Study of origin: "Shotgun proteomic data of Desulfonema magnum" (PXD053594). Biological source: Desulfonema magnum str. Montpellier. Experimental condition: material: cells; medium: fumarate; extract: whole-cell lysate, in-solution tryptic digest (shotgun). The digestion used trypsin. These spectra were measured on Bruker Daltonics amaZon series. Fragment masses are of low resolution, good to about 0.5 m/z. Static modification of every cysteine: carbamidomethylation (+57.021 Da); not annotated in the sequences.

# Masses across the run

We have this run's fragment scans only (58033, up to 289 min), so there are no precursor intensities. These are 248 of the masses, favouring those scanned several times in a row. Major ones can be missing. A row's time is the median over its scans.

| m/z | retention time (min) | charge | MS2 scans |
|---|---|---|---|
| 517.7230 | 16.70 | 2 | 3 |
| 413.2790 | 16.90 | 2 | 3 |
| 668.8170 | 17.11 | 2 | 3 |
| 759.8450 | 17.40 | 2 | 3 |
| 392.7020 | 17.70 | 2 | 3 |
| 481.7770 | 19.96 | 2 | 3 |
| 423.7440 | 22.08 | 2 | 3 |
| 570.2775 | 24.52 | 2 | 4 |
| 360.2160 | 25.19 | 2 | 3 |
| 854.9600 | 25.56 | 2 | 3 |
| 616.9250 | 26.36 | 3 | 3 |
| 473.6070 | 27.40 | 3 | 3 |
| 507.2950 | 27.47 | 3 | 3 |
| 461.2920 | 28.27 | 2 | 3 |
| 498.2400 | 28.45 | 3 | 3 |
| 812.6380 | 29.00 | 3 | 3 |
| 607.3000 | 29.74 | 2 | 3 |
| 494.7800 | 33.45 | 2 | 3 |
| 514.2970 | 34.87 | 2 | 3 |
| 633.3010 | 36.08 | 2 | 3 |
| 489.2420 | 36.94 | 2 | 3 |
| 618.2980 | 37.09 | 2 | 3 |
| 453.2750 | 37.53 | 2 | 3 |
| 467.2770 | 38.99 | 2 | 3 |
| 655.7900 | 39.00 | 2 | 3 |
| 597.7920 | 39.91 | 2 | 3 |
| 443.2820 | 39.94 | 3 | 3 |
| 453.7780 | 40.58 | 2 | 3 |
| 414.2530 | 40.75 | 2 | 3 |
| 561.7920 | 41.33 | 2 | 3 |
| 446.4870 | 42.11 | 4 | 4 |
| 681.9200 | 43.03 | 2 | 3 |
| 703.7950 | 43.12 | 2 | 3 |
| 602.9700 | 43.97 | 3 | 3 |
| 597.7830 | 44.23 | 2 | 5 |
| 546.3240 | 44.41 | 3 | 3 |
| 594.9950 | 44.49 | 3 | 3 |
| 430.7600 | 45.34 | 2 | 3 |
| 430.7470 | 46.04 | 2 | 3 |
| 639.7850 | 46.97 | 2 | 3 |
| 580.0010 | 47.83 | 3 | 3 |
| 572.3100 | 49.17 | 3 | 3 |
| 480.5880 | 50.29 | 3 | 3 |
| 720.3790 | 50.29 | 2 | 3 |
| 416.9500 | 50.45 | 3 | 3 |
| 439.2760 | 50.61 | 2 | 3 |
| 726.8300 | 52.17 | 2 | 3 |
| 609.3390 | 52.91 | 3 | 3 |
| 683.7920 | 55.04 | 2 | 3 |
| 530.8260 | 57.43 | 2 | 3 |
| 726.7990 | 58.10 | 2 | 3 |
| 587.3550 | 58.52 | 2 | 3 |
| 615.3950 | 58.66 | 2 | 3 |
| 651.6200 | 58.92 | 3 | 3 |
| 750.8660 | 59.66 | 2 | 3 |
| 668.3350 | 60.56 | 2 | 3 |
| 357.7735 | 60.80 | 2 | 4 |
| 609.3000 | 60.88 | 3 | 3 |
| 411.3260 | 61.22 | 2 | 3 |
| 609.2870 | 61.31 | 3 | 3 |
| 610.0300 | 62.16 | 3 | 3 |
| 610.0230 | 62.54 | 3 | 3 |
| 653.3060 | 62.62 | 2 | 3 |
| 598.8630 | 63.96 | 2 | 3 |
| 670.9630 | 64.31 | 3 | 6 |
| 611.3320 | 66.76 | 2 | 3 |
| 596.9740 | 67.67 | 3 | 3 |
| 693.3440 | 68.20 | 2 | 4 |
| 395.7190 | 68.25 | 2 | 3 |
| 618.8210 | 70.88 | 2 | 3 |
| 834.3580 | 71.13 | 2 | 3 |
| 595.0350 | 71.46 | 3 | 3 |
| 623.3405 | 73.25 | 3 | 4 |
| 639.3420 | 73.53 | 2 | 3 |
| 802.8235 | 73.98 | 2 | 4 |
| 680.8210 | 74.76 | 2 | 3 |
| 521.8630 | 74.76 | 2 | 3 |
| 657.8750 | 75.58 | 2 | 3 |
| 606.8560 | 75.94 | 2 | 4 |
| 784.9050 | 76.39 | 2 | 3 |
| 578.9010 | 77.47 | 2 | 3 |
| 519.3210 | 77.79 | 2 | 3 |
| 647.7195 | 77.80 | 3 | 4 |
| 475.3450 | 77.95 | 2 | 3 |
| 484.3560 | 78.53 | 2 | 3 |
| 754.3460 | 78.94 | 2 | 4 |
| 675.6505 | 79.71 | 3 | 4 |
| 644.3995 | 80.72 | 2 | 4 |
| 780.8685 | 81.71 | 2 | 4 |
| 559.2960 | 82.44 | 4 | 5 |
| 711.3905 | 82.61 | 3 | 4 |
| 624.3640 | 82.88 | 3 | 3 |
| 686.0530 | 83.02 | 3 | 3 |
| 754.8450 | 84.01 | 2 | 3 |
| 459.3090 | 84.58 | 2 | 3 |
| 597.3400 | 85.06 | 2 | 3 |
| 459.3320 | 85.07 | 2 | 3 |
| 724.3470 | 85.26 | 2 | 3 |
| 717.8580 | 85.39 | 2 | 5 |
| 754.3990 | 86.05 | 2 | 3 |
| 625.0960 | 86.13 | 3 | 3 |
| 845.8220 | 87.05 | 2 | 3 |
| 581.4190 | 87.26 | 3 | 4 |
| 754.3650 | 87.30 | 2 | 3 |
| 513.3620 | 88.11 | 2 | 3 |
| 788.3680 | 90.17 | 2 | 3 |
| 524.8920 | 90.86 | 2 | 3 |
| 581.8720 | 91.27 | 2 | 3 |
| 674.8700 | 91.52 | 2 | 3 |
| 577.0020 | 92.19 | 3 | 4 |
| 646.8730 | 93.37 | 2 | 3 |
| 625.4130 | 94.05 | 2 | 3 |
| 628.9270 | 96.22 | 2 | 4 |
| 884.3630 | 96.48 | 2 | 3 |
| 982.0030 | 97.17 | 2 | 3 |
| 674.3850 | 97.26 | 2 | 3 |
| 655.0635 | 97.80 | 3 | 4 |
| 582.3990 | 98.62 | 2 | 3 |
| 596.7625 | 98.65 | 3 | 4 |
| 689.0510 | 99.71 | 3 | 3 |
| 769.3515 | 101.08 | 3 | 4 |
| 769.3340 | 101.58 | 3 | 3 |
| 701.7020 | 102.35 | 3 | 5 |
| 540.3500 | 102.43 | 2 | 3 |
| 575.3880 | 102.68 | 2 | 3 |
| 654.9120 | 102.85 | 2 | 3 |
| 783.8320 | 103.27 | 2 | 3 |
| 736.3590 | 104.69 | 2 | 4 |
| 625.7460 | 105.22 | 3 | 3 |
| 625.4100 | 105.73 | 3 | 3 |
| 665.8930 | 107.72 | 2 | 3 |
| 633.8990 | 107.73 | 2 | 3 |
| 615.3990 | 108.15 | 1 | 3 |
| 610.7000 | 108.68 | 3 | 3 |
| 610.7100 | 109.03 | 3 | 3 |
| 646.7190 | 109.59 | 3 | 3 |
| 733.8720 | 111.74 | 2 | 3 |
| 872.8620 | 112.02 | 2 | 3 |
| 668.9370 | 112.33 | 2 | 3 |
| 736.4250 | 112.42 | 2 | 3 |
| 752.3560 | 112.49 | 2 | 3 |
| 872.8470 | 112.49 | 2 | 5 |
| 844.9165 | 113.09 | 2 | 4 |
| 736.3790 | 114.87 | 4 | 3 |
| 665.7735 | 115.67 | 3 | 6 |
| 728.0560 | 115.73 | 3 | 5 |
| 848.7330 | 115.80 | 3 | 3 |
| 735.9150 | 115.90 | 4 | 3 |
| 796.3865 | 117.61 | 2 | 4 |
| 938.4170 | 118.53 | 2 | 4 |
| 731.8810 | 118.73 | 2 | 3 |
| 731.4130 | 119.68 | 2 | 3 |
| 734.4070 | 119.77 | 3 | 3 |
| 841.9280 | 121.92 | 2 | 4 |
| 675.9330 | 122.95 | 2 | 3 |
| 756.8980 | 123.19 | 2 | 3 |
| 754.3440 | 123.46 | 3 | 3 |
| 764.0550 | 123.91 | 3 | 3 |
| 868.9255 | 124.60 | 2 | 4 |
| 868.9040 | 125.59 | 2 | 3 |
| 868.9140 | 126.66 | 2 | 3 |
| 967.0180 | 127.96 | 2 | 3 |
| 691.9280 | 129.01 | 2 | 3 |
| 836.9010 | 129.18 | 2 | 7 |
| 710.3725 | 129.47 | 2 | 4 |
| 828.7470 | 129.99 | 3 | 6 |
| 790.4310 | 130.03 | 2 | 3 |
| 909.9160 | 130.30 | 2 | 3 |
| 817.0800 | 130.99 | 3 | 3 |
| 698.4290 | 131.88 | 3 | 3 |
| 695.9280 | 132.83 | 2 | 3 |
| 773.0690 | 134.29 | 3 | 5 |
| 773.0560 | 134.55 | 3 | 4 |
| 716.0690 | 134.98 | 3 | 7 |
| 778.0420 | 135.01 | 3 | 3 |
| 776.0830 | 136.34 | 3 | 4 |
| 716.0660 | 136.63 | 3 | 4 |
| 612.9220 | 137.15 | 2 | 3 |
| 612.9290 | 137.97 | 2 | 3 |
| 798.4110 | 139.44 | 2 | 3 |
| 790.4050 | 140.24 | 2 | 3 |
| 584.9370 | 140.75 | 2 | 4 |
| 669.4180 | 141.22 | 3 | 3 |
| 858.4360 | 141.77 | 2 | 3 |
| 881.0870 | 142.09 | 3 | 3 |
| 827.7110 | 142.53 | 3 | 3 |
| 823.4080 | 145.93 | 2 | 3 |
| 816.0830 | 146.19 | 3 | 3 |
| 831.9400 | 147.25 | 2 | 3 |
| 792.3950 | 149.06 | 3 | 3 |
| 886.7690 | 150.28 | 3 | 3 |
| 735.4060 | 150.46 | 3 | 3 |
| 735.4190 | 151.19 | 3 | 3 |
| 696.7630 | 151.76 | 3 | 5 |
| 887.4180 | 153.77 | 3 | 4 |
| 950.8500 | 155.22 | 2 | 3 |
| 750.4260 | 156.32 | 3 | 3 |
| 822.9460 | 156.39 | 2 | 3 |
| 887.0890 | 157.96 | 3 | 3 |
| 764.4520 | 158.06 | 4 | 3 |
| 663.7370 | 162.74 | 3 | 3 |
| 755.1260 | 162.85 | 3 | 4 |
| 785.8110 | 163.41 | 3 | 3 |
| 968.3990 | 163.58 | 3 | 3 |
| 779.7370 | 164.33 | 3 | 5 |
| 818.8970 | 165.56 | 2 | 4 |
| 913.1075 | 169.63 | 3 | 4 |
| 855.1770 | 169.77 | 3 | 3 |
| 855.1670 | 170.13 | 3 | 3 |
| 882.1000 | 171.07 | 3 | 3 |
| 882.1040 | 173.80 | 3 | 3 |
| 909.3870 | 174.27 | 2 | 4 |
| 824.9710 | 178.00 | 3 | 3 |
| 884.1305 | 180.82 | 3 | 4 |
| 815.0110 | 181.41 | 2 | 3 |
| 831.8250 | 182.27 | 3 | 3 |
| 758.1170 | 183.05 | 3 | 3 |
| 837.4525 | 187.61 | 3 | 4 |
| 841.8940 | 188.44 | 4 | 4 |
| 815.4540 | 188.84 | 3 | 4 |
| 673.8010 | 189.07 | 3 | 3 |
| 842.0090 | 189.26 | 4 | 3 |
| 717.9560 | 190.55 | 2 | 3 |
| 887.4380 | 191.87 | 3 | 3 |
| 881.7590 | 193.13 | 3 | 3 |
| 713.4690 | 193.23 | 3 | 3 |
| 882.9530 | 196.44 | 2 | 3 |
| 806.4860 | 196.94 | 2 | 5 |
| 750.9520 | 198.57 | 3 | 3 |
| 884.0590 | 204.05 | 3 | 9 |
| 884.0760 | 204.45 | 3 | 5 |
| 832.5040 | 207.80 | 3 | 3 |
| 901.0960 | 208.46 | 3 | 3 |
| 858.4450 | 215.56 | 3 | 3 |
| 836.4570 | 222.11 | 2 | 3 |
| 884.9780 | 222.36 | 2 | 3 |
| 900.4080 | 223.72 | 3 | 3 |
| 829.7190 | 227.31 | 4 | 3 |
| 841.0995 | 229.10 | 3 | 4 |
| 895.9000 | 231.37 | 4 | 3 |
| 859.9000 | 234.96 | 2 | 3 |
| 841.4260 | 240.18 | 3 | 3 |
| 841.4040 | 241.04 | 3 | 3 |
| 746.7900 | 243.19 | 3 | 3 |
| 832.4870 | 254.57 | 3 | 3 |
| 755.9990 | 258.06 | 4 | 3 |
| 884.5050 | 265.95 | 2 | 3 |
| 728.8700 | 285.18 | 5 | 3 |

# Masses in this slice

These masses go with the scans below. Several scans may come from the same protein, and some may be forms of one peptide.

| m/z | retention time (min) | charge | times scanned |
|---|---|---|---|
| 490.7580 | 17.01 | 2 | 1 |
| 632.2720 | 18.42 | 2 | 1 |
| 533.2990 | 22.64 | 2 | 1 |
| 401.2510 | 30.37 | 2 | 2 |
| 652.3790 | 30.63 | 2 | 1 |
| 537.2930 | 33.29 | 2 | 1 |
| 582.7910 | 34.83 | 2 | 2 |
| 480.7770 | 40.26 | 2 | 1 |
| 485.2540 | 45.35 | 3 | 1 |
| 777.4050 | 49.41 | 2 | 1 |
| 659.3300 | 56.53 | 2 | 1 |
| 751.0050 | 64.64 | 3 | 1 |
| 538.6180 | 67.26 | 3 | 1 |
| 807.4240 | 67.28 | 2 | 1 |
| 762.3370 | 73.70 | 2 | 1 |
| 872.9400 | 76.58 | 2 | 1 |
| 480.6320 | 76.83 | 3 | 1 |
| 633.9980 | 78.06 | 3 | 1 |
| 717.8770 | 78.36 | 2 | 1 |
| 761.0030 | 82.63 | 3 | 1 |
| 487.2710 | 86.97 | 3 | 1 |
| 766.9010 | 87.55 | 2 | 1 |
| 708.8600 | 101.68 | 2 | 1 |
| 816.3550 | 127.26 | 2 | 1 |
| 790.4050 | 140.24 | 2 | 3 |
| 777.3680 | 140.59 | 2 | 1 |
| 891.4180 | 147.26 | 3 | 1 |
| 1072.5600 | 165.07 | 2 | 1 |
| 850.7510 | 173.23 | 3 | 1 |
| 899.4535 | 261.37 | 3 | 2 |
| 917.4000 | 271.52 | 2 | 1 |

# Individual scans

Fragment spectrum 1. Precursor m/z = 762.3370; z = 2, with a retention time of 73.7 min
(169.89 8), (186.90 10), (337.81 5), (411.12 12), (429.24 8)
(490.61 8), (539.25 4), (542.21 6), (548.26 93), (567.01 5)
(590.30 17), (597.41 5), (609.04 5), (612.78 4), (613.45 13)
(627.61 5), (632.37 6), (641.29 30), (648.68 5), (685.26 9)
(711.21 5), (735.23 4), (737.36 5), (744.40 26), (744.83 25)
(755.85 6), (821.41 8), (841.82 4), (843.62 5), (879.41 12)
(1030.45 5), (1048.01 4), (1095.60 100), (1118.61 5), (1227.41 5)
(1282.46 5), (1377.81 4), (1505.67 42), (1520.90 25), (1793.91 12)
Leading candidate: EIGEPTCFNDVDK
P(correct): 99%
Peak annotations:
m/z 411.12: b4-H2O
m/z 429.24: b4
m/z 539.25: y9-H2O++
m/z 548.26: y9++
m/z 590.30: y5
m/z 612.78: y10++
m/z 632.37: y11-H2O++
m/z 641.29: y11++
m/z 737.36: y6
m/z 879.41: y7-H2O
m/z 1030.45: b9-H2O
m/z 1095.60: y9

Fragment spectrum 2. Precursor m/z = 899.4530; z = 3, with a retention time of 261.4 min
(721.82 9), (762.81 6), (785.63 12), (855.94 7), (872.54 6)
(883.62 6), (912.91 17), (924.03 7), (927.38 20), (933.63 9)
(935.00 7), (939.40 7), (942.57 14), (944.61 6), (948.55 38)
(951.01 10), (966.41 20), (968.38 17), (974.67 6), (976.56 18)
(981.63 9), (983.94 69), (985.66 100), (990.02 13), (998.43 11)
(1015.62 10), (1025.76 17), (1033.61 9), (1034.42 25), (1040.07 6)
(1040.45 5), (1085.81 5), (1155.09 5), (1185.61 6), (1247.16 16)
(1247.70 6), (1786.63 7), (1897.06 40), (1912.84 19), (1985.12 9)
Leading candidate: EVVDPEDVDMLQDLIIAAVNEALGK
P(correct): 60%
Peak annotations:
m/z 872.54: y9
m/z 883.62: b8
m/z 912.91: b16++
m/z 939.40: b17-H2O++
m/z 948.55: b17++
m/z 983.94: b18++
m/z 985.66: y10
m/z 998.43: b9
m/z 1033.61: b19++
m/z 1155.09: b21++
m/z 1247.16: b23++
m/z 1912.84: y18

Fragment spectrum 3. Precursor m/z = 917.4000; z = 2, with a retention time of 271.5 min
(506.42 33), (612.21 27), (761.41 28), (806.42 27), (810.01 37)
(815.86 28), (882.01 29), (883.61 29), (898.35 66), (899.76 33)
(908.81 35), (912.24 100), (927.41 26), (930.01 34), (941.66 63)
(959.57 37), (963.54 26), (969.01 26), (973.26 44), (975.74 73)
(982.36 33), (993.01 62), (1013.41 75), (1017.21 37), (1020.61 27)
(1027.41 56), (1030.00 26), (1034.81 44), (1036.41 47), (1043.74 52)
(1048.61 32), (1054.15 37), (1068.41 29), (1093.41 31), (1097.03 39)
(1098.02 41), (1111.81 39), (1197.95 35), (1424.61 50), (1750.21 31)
Leading candidate: unassigned

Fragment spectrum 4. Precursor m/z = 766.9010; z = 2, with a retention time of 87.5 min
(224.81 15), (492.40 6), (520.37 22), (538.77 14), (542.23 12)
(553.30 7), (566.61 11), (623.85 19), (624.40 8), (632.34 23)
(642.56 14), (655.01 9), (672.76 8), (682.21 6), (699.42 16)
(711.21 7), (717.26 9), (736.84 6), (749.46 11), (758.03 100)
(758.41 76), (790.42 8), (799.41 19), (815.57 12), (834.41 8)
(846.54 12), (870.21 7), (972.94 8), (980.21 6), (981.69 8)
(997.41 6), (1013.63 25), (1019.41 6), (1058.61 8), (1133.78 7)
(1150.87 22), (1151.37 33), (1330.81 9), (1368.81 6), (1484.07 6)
Leading candidate: LGVIHSQVFGGFSGK
P(correct): 90%
Peak annotations:
m/z 492.40: a5
m/z 520.37: b5
m/z 632.34: y12++
m/z 699.42: y7
m/z 758.03: precursor-H2O++
m/z 834.41: b8
m/z 981.69: b9
m/z 1013.63: y10
m/z 1133.78: y11-NH3
m/z 1150.87: y11
m/z 1368.81: b14-H2O

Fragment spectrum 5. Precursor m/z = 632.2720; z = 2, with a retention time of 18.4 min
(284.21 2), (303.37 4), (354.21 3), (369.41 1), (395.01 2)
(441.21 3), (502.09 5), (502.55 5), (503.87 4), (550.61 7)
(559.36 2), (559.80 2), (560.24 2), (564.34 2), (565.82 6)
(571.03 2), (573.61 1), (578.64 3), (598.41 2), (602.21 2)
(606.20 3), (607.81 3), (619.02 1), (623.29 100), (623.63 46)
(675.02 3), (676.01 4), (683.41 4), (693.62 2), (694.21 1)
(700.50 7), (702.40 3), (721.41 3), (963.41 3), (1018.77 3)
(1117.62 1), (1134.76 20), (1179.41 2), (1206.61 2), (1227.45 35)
Leading candidate: EMSTDEMHRK
P(correct): 65%
Peak annotations:
m/z 303.37: y2
m/z 502.55: y8++
m/z 564.34: b5
m/z 623.29: precursor-H2O++
m/z 683.41: y5-NH3
m/z 700.50: y5
m/z 1134.76: y9

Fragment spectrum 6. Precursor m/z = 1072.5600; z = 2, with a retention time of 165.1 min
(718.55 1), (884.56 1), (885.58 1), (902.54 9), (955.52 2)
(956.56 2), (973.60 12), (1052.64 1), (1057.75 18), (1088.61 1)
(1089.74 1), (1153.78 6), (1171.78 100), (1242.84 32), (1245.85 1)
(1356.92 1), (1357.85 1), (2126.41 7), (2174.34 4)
Leading candidate: ADVGDVMTLANPEIVEEITK
P(correct): 60%
Peak annotations:
m/z 718.55: y6
m/z 884.56: b9-H2O
m/z 902.54: b9
m/z 955.52: b10-H2O
m/z 973.60: b10
m/z 1057.75: y9
m/z 1153.78: y10-H2O
m/z 1171.78: y10
m/z 1242.84: y11

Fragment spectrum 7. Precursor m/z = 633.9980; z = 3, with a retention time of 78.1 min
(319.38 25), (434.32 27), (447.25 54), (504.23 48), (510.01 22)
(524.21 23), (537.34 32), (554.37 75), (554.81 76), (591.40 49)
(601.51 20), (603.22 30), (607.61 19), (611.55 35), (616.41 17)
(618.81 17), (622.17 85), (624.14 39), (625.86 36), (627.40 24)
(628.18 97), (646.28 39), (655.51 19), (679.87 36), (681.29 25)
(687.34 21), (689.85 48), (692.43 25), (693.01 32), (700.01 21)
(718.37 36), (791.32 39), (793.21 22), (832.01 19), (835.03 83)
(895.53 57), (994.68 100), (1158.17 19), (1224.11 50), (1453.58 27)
Leading candidate: MDRLEHLVITTSGGASGR
P(correct): 99%
Peak annotations:
m/z 319.38: y3
m/z 447.25: y5
m/z 504.23: y6
m/z 554.37: b9++
m/z 591.40: y7
m/z 627.40: b5-H2O
m/z 655.51: b11++
m/z 692.43: y8
m/z 693.01: y14++
m/z 791.32: b15++
m/z 793.21: y9
m/z 835.03: b16++
m/z 895.53: b7
m/z 994.68: b8
m/z 1453.58: b13

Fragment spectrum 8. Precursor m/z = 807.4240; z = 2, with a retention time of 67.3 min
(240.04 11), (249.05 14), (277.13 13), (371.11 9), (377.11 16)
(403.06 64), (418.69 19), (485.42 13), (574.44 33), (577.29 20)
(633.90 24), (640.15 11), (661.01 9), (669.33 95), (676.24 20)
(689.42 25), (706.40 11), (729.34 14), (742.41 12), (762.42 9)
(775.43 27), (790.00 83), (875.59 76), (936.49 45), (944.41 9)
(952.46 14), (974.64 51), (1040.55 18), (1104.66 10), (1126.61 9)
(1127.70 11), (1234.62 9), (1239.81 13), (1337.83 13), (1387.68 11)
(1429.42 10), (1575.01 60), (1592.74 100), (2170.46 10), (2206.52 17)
Leading candidate: YIAYEVGEDAVKEK
P(correct): 90%
Peak annotations:
m/z 277.13: b2
m/z 485.42: y4-H2O
m/z 574.44: y5
m/z 633.90: y11++
m/z 669.33: y12++
m/z 689.42: y6
m/z 875.59: y8
m/z 974.64: y9
m/z 1040.55: b9
m/z 1337.83: y12

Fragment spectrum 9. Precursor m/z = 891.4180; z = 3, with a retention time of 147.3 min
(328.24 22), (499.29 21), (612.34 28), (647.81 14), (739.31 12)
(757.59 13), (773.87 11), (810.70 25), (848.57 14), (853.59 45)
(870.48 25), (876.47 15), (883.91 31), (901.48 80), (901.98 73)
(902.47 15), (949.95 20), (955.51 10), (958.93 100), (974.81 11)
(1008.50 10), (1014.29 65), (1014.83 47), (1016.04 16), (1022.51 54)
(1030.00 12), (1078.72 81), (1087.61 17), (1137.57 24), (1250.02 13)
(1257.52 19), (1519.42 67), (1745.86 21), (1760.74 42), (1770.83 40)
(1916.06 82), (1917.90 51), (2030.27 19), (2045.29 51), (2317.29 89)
Leading candidate: AGNICIQNPWPGAFQTIWGDRDR
P(correct): 90%
Peak annotations:
m/z 328.24: a4
m/z 499.29: b5-NH3
m/z 612.34: b6-NH3
m/z 647.81: y10++
m/z 739.31: b7-H2O
m/z 757.59: b7
m/z 810.70: y20+++
m/z 901.48: y15++
m/z 949.95: y16-NH3++ or y16-H2O++
m/z 958.93: y16++
m/z 1022.51: y17++
m/z 1078.72: y18++
m/z 1137.57: b10-NH3
m/z 1250.02: b22++
m/z 1916.06: y16
m/z 2317.29: y19

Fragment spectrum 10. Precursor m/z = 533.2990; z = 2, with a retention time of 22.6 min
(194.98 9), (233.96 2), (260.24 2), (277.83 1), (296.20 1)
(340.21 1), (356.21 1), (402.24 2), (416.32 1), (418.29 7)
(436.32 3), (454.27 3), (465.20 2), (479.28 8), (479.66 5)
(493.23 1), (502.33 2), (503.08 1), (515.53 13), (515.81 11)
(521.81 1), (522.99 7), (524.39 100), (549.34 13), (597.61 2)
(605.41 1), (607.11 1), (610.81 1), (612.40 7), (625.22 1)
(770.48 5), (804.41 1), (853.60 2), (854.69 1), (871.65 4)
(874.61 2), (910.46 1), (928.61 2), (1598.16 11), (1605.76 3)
Leading candidate: HGTGTPVIQR
P(correct): 99%
Peak annotations:
m/z 194.98: b2
m/z 416.32: y3
m/z 454.27: b5
m/z 515.53: y4
m/z 524.39: precursor-H2O++
m/z 612.40: y5
m/z 770.48: y7
m/z 853.60: y8-H2O
m/z 854.69: y8-H2O M+1
m/z 871.65: y8

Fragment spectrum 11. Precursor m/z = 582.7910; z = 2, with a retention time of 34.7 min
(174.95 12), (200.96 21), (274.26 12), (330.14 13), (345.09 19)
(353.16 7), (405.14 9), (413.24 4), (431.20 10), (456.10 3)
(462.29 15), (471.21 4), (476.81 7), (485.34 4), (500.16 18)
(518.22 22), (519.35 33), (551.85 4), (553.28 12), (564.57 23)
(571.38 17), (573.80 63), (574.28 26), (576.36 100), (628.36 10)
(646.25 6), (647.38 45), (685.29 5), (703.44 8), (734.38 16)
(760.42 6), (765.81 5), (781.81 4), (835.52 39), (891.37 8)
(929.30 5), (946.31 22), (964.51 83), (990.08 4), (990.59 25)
Leading candidate: TVETSAGGGMVR
P(correct): 99%
Peak annotations:
m/z 274.26: y2
m/z 330.14: b3
m/z 405.14: y3
m/z 413.24: b4-H2O
m/z 431.20: b4
m/z 462.29: y4
m/z 500.16: b5-H2O
m/z 518.22: b5
m/z 519.35: y5
m/z 571.38: b6-H2O
m/z 573.80: precursor-H2O++
m/z 576.36: y6
m/z 628.36: b7-H2O
m/z 646.25: b7
m/z 647.38: y7
m/z 685.29: b8-H2O
m/z 703.44: b8
m/z 734.38: y8
m/z 760.42: b9
m/z 835.52: y9
m/z 891.37: b10
m/z 964.51: y10
m/z 990.59: b11

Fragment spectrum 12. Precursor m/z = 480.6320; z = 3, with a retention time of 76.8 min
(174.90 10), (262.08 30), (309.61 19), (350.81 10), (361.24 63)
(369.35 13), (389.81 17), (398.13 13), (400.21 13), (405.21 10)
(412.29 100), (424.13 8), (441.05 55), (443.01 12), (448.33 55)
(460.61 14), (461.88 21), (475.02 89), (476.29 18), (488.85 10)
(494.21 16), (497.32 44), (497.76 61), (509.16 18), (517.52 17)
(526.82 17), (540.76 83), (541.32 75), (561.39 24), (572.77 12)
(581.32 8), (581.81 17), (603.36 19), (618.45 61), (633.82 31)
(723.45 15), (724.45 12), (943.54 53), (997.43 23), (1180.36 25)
Leading candidate: none found

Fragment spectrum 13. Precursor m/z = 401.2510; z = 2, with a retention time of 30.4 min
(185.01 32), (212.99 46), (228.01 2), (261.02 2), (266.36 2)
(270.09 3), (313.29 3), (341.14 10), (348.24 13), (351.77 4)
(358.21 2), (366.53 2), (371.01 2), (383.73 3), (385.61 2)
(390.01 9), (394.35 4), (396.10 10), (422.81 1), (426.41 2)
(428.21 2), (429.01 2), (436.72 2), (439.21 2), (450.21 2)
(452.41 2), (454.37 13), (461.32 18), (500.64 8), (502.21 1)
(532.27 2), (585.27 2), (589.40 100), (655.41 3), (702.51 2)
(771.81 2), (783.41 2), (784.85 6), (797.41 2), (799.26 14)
Leading candidate: VLGAISNK
P(correct): 99%
Peak annotations:
m/z 185.01: a2
m/z 212.99: b2
m/z 261.02: y2
m/z 270.09: b3
m/z 313.29: a4
m/z 341.14: b4
m/z 348.24: y3
m/z 351.77: y7++
m/z 426.41: a5
m/z 454.37: b5
m/z 461.32: y4
m/z 589.40: y6
m/z 655.41: b7
m/z 702.51: y7

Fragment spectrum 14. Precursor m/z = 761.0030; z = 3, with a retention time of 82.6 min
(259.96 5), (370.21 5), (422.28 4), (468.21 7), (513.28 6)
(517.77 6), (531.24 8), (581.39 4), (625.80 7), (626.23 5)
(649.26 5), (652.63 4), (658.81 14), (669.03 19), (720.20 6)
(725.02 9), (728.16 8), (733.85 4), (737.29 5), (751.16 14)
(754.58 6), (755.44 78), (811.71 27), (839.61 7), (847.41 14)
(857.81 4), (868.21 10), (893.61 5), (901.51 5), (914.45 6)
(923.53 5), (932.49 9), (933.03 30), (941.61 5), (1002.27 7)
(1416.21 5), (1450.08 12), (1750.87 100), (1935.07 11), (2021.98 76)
Leading candidate: VCSAIGAADGDFDEDEKQVVR
P(correct): 90%
Peak annotations:
m/z 259.96: b2
m/z 422.28: y10+++
m/z 513.28: b5-H2O
m/z 531.24: b5
m/z 669.03: y19-H2O+++ or y19-NH3+++
m/z 728.16: y20+++
m/z 755.44: precursor-H2O+++
m/z 811.71: y14++
m/z 847.41: y15++
m/z 923.53: y17-H2O++
m/z 932.49: y17++
m/z 1750.87: y16
m/z 1935.07: y18
m/z 2021.98: y19

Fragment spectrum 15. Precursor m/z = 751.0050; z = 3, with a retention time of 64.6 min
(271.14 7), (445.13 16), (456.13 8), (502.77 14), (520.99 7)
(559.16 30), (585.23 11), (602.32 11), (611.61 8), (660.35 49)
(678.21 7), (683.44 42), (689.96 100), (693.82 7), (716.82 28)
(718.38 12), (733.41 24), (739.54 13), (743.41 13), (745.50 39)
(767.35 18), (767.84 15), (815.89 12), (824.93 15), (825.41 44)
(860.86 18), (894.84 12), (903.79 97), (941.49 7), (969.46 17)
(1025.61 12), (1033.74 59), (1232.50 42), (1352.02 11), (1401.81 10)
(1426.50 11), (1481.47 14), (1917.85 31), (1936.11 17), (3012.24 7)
Leading candidate: LAMESADTISDIHGGGSPEAHR
P(correct): 99%
Peak annotations:
m/z 445.13: b4
m/z 502.77: y10++
m/z 559.16: y11++ or b11-H2O++
m/z 585.23: b6-H2O
m/z 660.35: y13++
m/z 678.21: y6-H2O
m/z 689.96: y20+++
m/z 716.82: y14++
m/z 718.38: b7
m/z 767.35: y15++
m/z 815.89: y16-H2O++
m/z 824.93: y16++
m/z 860.86: y17++
m/z 894.84: y18-H2O++
m/z 903.79: y18++
m/z 1033.74: y20++
m/z 1232.50: y12
m/z 1936.11: y19

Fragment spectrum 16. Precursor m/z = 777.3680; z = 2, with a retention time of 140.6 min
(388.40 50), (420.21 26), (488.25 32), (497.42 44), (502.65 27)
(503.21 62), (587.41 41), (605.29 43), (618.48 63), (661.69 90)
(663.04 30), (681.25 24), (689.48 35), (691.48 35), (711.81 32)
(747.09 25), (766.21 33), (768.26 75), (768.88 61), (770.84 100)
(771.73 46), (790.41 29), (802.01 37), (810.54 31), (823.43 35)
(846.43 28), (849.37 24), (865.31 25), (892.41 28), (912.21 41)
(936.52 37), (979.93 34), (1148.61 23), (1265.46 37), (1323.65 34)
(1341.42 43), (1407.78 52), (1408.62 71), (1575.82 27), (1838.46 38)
Leading candidate: DAATFMEVATEVAAK
P(correct): 90%
Peak annotations:
m/z 388.40: y4
m/z 488.25: b5-H2O
m/z 618.48: y6
m/z 689.48: y7
m/z 768.26: precursor-H2O++
m/z 865.31: b8
m/z 936.52: b9
m/z 1148.61: b11-H2O
m/z 1407.78: b14

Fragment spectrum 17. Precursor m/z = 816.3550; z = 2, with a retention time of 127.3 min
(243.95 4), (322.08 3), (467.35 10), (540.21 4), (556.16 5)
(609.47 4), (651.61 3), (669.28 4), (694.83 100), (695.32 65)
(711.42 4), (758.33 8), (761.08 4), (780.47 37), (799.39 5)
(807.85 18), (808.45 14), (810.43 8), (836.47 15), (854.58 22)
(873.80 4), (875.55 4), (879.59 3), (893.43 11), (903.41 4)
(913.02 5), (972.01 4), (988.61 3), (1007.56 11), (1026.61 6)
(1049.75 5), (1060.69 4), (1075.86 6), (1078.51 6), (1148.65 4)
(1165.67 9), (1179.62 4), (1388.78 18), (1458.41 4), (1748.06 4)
Leading candidate: DQPCAWYMIYER
P(correct): 90%
Peak annotations:
m/z 243.95: b2
m/z 467.35: y3
m/z 694.83: y10++
m/z 711.42: y5
m/z 758.33: b6
m/z 893.43: a7
m/z 903.41: b7-H2O
m/z 1060.69: y7
m/z 1148.65: b9-NH3
m/z 1165.67: b9
m/z 1388.78: y10

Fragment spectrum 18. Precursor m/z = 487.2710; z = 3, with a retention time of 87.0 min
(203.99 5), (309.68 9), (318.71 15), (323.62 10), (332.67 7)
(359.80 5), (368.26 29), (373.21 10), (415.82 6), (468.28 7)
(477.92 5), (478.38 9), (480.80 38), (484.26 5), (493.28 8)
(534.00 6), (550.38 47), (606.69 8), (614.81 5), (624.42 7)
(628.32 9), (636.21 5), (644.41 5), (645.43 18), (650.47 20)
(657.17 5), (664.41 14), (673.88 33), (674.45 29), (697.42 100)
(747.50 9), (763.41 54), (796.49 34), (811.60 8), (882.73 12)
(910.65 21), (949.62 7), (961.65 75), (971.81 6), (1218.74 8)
Leading candidate: IGAVHSVVFGGFAAK
P(correct): 99%
Peak annotations:
m/z 332.67: b7++
m/z 368.26: y11-H2O+++ or y11-NH3+++
m/z 373.21: b8-H2O++
m/z 478.38: b5
m/z 484.26: b10++
m/z 493.28: y5
m/z 550.38: y6
m/z 645.43: y13++
m/z 664.41: b7
m/z 673.88: y14++
m/z 697.42: y7
m/z 763.41: b8
m/z 796.49: y8
m/z 910.65: b9
m/z 949.62: b10-H2O
m/z 1218.74: y12

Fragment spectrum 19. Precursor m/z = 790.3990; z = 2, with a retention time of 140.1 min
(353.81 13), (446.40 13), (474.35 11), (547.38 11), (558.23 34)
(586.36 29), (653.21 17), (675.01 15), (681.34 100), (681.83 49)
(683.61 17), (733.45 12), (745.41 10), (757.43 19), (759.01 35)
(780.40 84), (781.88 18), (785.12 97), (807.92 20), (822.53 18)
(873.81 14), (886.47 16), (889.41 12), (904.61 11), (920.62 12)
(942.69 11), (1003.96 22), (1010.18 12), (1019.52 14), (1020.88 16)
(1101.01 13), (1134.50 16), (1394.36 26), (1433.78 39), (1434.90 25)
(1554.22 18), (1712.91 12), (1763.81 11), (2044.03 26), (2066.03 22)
Leading candidate: AFPELAEQFTDAIK
P(correct): 90%
Peak annotations:
m/z 446.40: y4
m/z 547.38: y5
m/z 558.23: b5
m/z 681.34: y12++
m/z 822.53: y7
m/z 886.47: b8
m/z 1134.50: b10
m/z 1433.78: b13
m/z 1434.90: b13 M+1

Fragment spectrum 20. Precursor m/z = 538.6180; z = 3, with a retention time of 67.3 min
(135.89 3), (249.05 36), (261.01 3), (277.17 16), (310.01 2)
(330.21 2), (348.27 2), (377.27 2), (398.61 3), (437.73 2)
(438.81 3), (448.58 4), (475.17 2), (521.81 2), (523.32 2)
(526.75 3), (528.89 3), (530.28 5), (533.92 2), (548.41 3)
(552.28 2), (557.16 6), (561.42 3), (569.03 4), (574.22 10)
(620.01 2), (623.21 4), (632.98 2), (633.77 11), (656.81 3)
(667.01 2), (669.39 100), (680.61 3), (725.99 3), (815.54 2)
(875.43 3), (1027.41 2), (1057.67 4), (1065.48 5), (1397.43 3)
Same neutral mass as scan 8, at another charge and at about the same time. Recurring here: that scan's b2, y5, y8, y11++ and y12++.
Leading candidate: YIAYEVGEDAVKEK
P(correct): 99%
Peak annotations:
m/z 249.05: a2
m/z 277.17: b2
m/z 330.21: b3-H2O
m/z 348.27: b3
m/z 398.61: b7++
m/z 552.28: y10++
m/z 574.22: y5
m/z 633.77: y11++
m/z 669.39: y12++
m/z 875.43: y8

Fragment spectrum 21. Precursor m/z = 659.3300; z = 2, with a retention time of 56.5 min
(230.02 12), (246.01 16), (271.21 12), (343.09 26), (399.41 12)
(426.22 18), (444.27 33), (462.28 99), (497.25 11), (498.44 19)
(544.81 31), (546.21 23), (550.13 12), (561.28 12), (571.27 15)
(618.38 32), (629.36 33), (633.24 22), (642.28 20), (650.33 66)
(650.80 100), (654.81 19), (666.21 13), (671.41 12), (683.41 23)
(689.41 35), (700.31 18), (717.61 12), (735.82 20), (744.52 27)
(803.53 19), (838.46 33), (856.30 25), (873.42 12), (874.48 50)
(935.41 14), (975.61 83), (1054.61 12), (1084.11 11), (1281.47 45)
Leading candidate: NDLTANAGVTDVK
P(correct): 99%
Peak annotations:
m/z 230.02: b2
m/z 343.09: b3
m/z 426.22: b4-H2O
m/z 444.27: b4
m/z 462.28: y4
m/z 497.25: b5-H2O
m/z 544.81: y11++
m/z 561.28: y5
m/z 618.38: y6
m/z 629.36: b6
m/z 650.80: precursor-H2O++
m/z 671.41: y7-H2O
m/z 683.41: b7-NH3
m/z 689.41: y7
m/z 700.31: b7
m/z 803.53: y8
m/z 838.46: b9-H2O
m/z 856.30: b9
m/z 874.48: y9
m/z 975.61: y10

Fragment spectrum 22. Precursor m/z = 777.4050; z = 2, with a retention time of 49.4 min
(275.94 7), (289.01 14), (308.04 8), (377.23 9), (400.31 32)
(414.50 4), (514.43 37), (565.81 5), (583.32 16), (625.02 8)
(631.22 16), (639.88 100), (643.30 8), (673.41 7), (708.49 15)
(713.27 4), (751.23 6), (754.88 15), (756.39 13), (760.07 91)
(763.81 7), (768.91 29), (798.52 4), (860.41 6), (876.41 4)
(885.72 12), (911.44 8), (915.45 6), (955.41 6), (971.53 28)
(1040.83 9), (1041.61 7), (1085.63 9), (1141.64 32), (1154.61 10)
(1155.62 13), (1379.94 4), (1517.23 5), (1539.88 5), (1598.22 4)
Leading candidate: FQHGISQLENPQR
P(correct): 99%
Peak annotations:
m/z 400.31: y3
m/z 514.43: y4
m/z 583.32: b5
m/z 639.88: y11++
m/z 643.30: y5
m/z 756.39: y6
m/z 798.52: b7
m/z 911.44: b8
m/z 971.53: y8
m/z 1141.64: y10
m/z 1154.61: b10

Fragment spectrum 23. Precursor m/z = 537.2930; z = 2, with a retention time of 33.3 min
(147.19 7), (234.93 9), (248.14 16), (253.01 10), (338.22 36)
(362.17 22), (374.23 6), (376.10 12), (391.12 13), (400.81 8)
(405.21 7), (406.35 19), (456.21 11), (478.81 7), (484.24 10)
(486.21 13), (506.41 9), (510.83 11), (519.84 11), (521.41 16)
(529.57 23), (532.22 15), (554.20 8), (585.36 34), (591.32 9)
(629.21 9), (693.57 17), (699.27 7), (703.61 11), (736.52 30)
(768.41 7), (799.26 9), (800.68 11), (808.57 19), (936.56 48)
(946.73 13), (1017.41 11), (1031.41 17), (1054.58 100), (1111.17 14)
Leading candidate: HKDILEYR
P(correct): 90%
Peak annotations:
m/z 248.14: b2-H2O
m/z 338.22: y2
m/z 405.21: y6++
m/z 693.57: y5
m/z 736.52: b6
m/z 808.57: y6
m/z 936.56: y7

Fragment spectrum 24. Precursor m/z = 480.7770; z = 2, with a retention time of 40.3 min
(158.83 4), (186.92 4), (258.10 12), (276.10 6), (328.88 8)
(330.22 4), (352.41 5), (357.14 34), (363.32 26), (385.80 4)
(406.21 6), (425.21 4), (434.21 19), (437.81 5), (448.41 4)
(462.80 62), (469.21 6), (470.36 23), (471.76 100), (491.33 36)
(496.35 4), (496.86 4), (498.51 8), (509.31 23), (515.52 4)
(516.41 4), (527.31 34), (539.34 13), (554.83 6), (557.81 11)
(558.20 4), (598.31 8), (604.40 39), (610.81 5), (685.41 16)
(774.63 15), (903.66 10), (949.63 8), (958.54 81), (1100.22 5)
Leading candidate: SVAVIGASEK
P(correct): 75%
Alternatives: SVAVIGASTR, 15%
The fragments do not clearly separate these candidates.
Peak annotations, assuming the first:
m/z 186.92: b2
m/z 258.10: b3
m/z 276.10: y2
m/z 352.41: y7++
m/z 357.14: b4
m/z 363.32: y3
m/z 434.21: y4
m/z 470.36: b5
m/z 471.76: precursor-H2O++
m/z 491.33: y5
m/z 509.31: b6-H2O
m/z 527.31: b6
m/z 598.31: b7
m/z 604.40: y6
m/z 685.41: b8
m/z 774.63: y8

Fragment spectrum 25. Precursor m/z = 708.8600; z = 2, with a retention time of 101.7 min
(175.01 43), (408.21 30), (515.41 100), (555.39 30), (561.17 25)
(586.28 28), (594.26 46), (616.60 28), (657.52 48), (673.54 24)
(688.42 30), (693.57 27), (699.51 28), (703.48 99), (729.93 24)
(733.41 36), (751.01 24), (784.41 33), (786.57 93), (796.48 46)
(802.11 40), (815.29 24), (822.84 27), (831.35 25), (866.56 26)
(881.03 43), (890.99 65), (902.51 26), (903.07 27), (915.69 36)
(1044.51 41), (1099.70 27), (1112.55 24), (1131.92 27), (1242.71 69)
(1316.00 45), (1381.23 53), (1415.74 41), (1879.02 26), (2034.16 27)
Leading candidate: DGISEEEAANILR
P(correct): 99%
Peak annotations:
m/z 175.01: y1
m/z 515.41: y4
m/z 586.28: y5
m/z 657.52: y6
m/z 786.57: y7
m/z 831.35: b8
m/z 902.51: b9
m/z 915.69: y8
m/z 1044.51: y9
m/z 1112.55: b11-NH3
m/z 1131.92: y10
m/z 1242.71: b12

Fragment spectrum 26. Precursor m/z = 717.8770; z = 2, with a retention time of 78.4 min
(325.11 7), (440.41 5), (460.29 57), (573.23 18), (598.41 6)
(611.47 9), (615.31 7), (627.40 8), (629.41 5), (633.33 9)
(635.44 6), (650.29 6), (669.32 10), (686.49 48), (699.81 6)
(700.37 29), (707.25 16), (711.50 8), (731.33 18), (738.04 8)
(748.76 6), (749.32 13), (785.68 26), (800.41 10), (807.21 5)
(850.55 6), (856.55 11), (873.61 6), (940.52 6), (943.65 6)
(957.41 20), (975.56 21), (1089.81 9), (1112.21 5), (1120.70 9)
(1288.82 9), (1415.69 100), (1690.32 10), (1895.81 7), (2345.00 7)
Leading candidate: FDDNSAVLINAQK
P(correct): 99%
Peak annotations:
m/z 460.29: y4
m/z 573.23: y5
m/z 633.33: b6-NH3
m/z 635.44: y12-H2O++
m/z 650.29: b6
m/z 669.32: y6-NH3
m/z 686.49: y6
m/z 731.33: b7-H2O
m/z 749.32: b7
m/z 785.68: y7
m/z 856.55: y8
m/z 943.65: y9
m/z 957.41: b9-H2O
m/z 975.56: b9
m/z 1089.81: b10
m/z 1288.82: b12

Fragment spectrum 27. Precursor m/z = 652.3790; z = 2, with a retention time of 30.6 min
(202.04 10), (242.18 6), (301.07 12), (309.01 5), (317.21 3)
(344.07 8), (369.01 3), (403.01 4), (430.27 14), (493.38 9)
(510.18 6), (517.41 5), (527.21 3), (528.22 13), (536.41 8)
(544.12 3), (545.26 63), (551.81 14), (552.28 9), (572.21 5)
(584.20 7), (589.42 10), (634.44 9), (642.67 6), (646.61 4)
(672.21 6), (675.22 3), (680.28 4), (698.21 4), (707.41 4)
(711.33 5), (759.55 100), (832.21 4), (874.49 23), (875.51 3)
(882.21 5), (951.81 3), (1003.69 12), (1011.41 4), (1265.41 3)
Leading candidate: no confident match

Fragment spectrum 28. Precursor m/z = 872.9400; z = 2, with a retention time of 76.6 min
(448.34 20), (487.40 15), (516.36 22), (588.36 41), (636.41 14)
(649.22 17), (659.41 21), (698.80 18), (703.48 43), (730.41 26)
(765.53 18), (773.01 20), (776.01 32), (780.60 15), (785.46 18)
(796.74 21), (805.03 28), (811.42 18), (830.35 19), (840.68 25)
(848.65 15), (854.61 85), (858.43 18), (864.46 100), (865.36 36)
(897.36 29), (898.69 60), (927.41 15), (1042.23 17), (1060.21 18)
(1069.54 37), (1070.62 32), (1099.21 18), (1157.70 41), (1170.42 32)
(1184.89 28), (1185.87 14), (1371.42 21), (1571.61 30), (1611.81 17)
Leading candidate: SNFVIDATGHDTNVVR
P(correct): 99%
Peak annotations:
m/z 448.34: b4
m/z 487.40: y4
m/z 588.36: y5
m/z 659.41: b6-NH3
m/z 703.48: y6
m/z 730.41: b7-NH3
m/z 840.68: y7
m/z 848.65: b8
m/z 897.36: y8
m/z 1069.54: y10
m/z 1157.70: b11
m/z 1184.89: y11
m/z 1185.87: y11 M+1

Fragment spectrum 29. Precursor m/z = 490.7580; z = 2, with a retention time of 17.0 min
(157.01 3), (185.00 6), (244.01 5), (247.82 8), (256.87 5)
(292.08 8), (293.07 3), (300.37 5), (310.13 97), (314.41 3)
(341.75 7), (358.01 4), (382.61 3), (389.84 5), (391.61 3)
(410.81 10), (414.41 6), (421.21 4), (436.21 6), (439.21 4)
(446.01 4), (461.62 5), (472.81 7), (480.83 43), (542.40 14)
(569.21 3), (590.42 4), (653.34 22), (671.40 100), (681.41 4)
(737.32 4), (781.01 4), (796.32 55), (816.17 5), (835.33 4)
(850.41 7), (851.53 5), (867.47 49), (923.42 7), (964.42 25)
Leading candidate: IADNKEYK
P(correct): 99%
Peak annotations:
m/z 185.00: b2
m/z 300.37: b3
m/z 310.13: y2
m/z 414.41: b4
m/z 421.21: y3-H2O
m/z 439.21: y3
m/z 542.40: b5
m/z 653.34: b6-H2O
m/z 671.40: b6
m/z 681.41: y5
m/z 796.32: y6
m/z 850.41: y7-NH3
m/z 867.47: y7

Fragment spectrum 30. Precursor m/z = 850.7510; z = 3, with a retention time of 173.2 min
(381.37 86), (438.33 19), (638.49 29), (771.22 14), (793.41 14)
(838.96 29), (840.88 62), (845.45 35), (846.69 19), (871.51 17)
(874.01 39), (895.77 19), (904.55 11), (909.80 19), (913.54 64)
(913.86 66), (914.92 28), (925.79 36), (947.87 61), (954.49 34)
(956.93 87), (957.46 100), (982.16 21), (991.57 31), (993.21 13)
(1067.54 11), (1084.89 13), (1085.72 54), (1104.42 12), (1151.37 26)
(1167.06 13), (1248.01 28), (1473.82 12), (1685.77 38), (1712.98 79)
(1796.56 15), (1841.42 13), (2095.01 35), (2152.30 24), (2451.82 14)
Leading candidate: APATIDDPATLGEMEEALSSIGYAK
P(correct): 90%
Peak annotations:
m/z 381.37: y3
m/z 438.33: y4
m/z 638.49: y6
m/z 904.55: b18-H2O++
m/z 909.80: y9
m/z 913.86: b18++
m/z 956.93: b19++
m/z 991.57: y19++ or b20-H2O++
m/z 1085.72: b22++
m/z 1167.06: b23++
m/z 1712.98: b17
m/z 2152.30: b22-H2O

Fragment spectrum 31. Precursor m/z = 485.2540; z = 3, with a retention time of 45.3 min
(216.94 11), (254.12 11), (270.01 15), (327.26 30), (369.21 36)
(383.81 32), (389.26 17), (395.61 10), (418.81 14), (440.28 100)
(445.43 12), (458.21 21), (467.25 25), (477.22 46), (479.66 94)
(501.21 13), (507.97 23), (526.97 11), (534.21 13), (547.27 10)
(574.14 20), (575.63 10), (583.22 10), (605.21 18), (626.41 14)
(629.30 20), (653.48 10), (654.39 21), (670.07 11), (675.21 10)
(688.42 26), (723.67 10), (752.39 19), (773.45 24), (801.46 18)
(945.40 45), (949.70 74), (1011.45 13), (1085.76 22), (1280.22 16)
Leading candidate: SRTDDIINVAGHR
P(correct): 99%
Peak annotations:
m/z 327.26: y6++ or b3-H2O
m/z 369.21: y3
m/z 383.81: y7++
m/z 440.28: y4
m/z 458.21: b8++
m/z 479.66: precursor-H2O+++
m/z 507.97: b9++
m/z 547.27: a5
m/z 653.48: y6
m/z 688.42: b6
m/z 801.46: b7

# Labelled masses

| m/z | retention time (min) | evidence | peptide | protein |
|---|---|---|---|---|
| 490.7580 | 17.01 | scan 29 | IADNKEYK | prpE2 |
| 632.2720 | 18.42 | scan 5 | EMSTDEMHRK (uncertain) | rpmC, if the peptide is right |
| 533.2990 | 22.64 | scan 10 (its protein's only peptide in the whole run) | HGTGTPVIQR | Heavy-metal chelation domain-containing protein, DUF4213 domain-containing (A0A975BTA3) (rests on one peptide) |
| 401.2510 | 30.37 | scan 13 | VLGAISNK | acsA1 |
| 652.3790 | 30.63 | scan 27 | unassigned | - |
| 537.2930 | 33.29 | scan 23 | HKDILEYR | sucC2 |
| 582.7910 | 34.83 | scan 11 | TVETSAGGGMVR | Nucleoid-associated protein dnm_020120 (A0A975GLU4) |
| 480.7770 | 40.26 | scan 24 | SVAVIGASEK (uncertain) | - |
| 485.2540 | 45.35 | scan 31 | SRTDDIINVAGHR | prpE2 |
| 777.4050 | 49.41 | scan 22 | FQHGISQLENPQR | rpmC |
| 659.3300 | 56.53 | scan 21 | NDLTANAGVTDVK | 4-hydroxybutyryl-CoA dehydratase (A0A975GQ26) |
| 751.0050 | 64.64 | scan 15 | LAMESADTISDIHGGGSPEAHR | 4-hydroxybutyryl-CoA dehydratase (A0A975GQ26) |
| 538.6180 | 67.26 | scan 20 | YIAYEVGEDAVKEK | Uncharacterized protein (A0A975BWI1) |
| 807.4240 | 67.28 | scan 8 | YIAYEVGEDAVKEK | Uncharacterized protein (A0A975BWI1) |
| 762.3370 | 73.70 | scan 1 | EIGEPTCFNDVDK | CoA-binding domain-containing protein (A0A975GMD4) |
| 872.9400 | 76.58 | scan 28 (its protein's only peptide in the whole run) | SNFVIDATGHDTNVVR | thiG (rests on one peptide) |
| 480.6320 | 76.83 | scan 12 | unassigned | - |
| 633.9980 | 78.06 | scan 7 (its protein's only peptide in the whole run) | MDRLEHLVITTSGGASGR | DNA-binding domain-containing protein (A0A975BSA8) (rests on one peptide) |
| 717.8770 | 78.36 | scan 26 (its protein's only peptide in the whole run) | FDDNSAVLINAQK | rplN (rests on one peptide) |
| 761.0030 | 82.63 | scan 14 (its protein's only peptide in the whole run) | VCSAIGAADGDFDEDEKQVVR | Tellurite resistance protein, TerB-like (A0A975BTZ4) (rests on one peptide) |
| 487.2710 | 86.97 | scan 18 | IGAVHSVVFGGFAAK | prpE2 |
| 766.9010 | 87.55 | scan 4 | LGVIHSQVFGGFSGK | acsA1 |
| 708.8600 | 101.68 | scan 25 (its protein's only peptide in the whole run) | DGISEEEAANILR | coaE (rests on one peptide) |
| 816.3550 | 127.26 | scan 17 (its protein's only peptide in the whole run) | DQPCAWYMIYER | Methylene-tetrahydrofolate reductase C terminal domain-containing protein (A0A975BLW3) (rests on one peptide) |
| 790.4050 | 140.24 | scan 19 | AFPELAEQFTDAIK | tkt |
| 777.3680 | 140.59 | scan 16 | DAATFMEVATEVAAK | CoA-binding domain-containing protein (A0A975GMD4) |
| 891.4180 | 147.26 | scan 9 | AGNICIQNPWPGAFQTIWGDRDR | acsA1 |
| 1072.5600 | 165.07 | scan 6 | ADVGDVMTLANPEIVEEITK (uncertain) | acsA1, if the peptide is right |
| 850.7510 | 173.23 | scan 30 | APATIDDPATLGEMEEALSSIGYAK | a variant or close relative of prpE2 |
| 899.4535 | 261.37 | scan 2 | EVVDPEDVDMLQDLIIAAVNEALGK (uncertain) | Nucleoid-associated protein dnm_020120 (A0A975GLU4), if the peptide is right |
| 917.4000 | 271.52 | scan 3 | unassigned | - |

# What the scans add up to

- Scans 1 and 16: 2 peptides of CoA-binding domain-containing protein (dnm_025880, A0A975GMD4). These scans cover residues 221-235 and 458-470 of its 692 residues.
- Scans 4, 9 and 13: 3 peptides of Acetate--CoA ligase (acsA1, A0A975BJM0). These scans cover residues 169-183, 483-505 and 646-653 of its 677 residues. Scan 6 may belong here too.
- Scans 15 and 21: 2 peptides of 4-hydroxybutyryl-CoA dehydratase (dnm_056620, A0A975GQ26). These scans cover residues 142-154 and 433-454 of its 478 residues.
- Scans 18, 29, 30 and 31: 4 peptides of Propionate-CoA ligase (prpE2, A0A975BU89) or of its close relatives.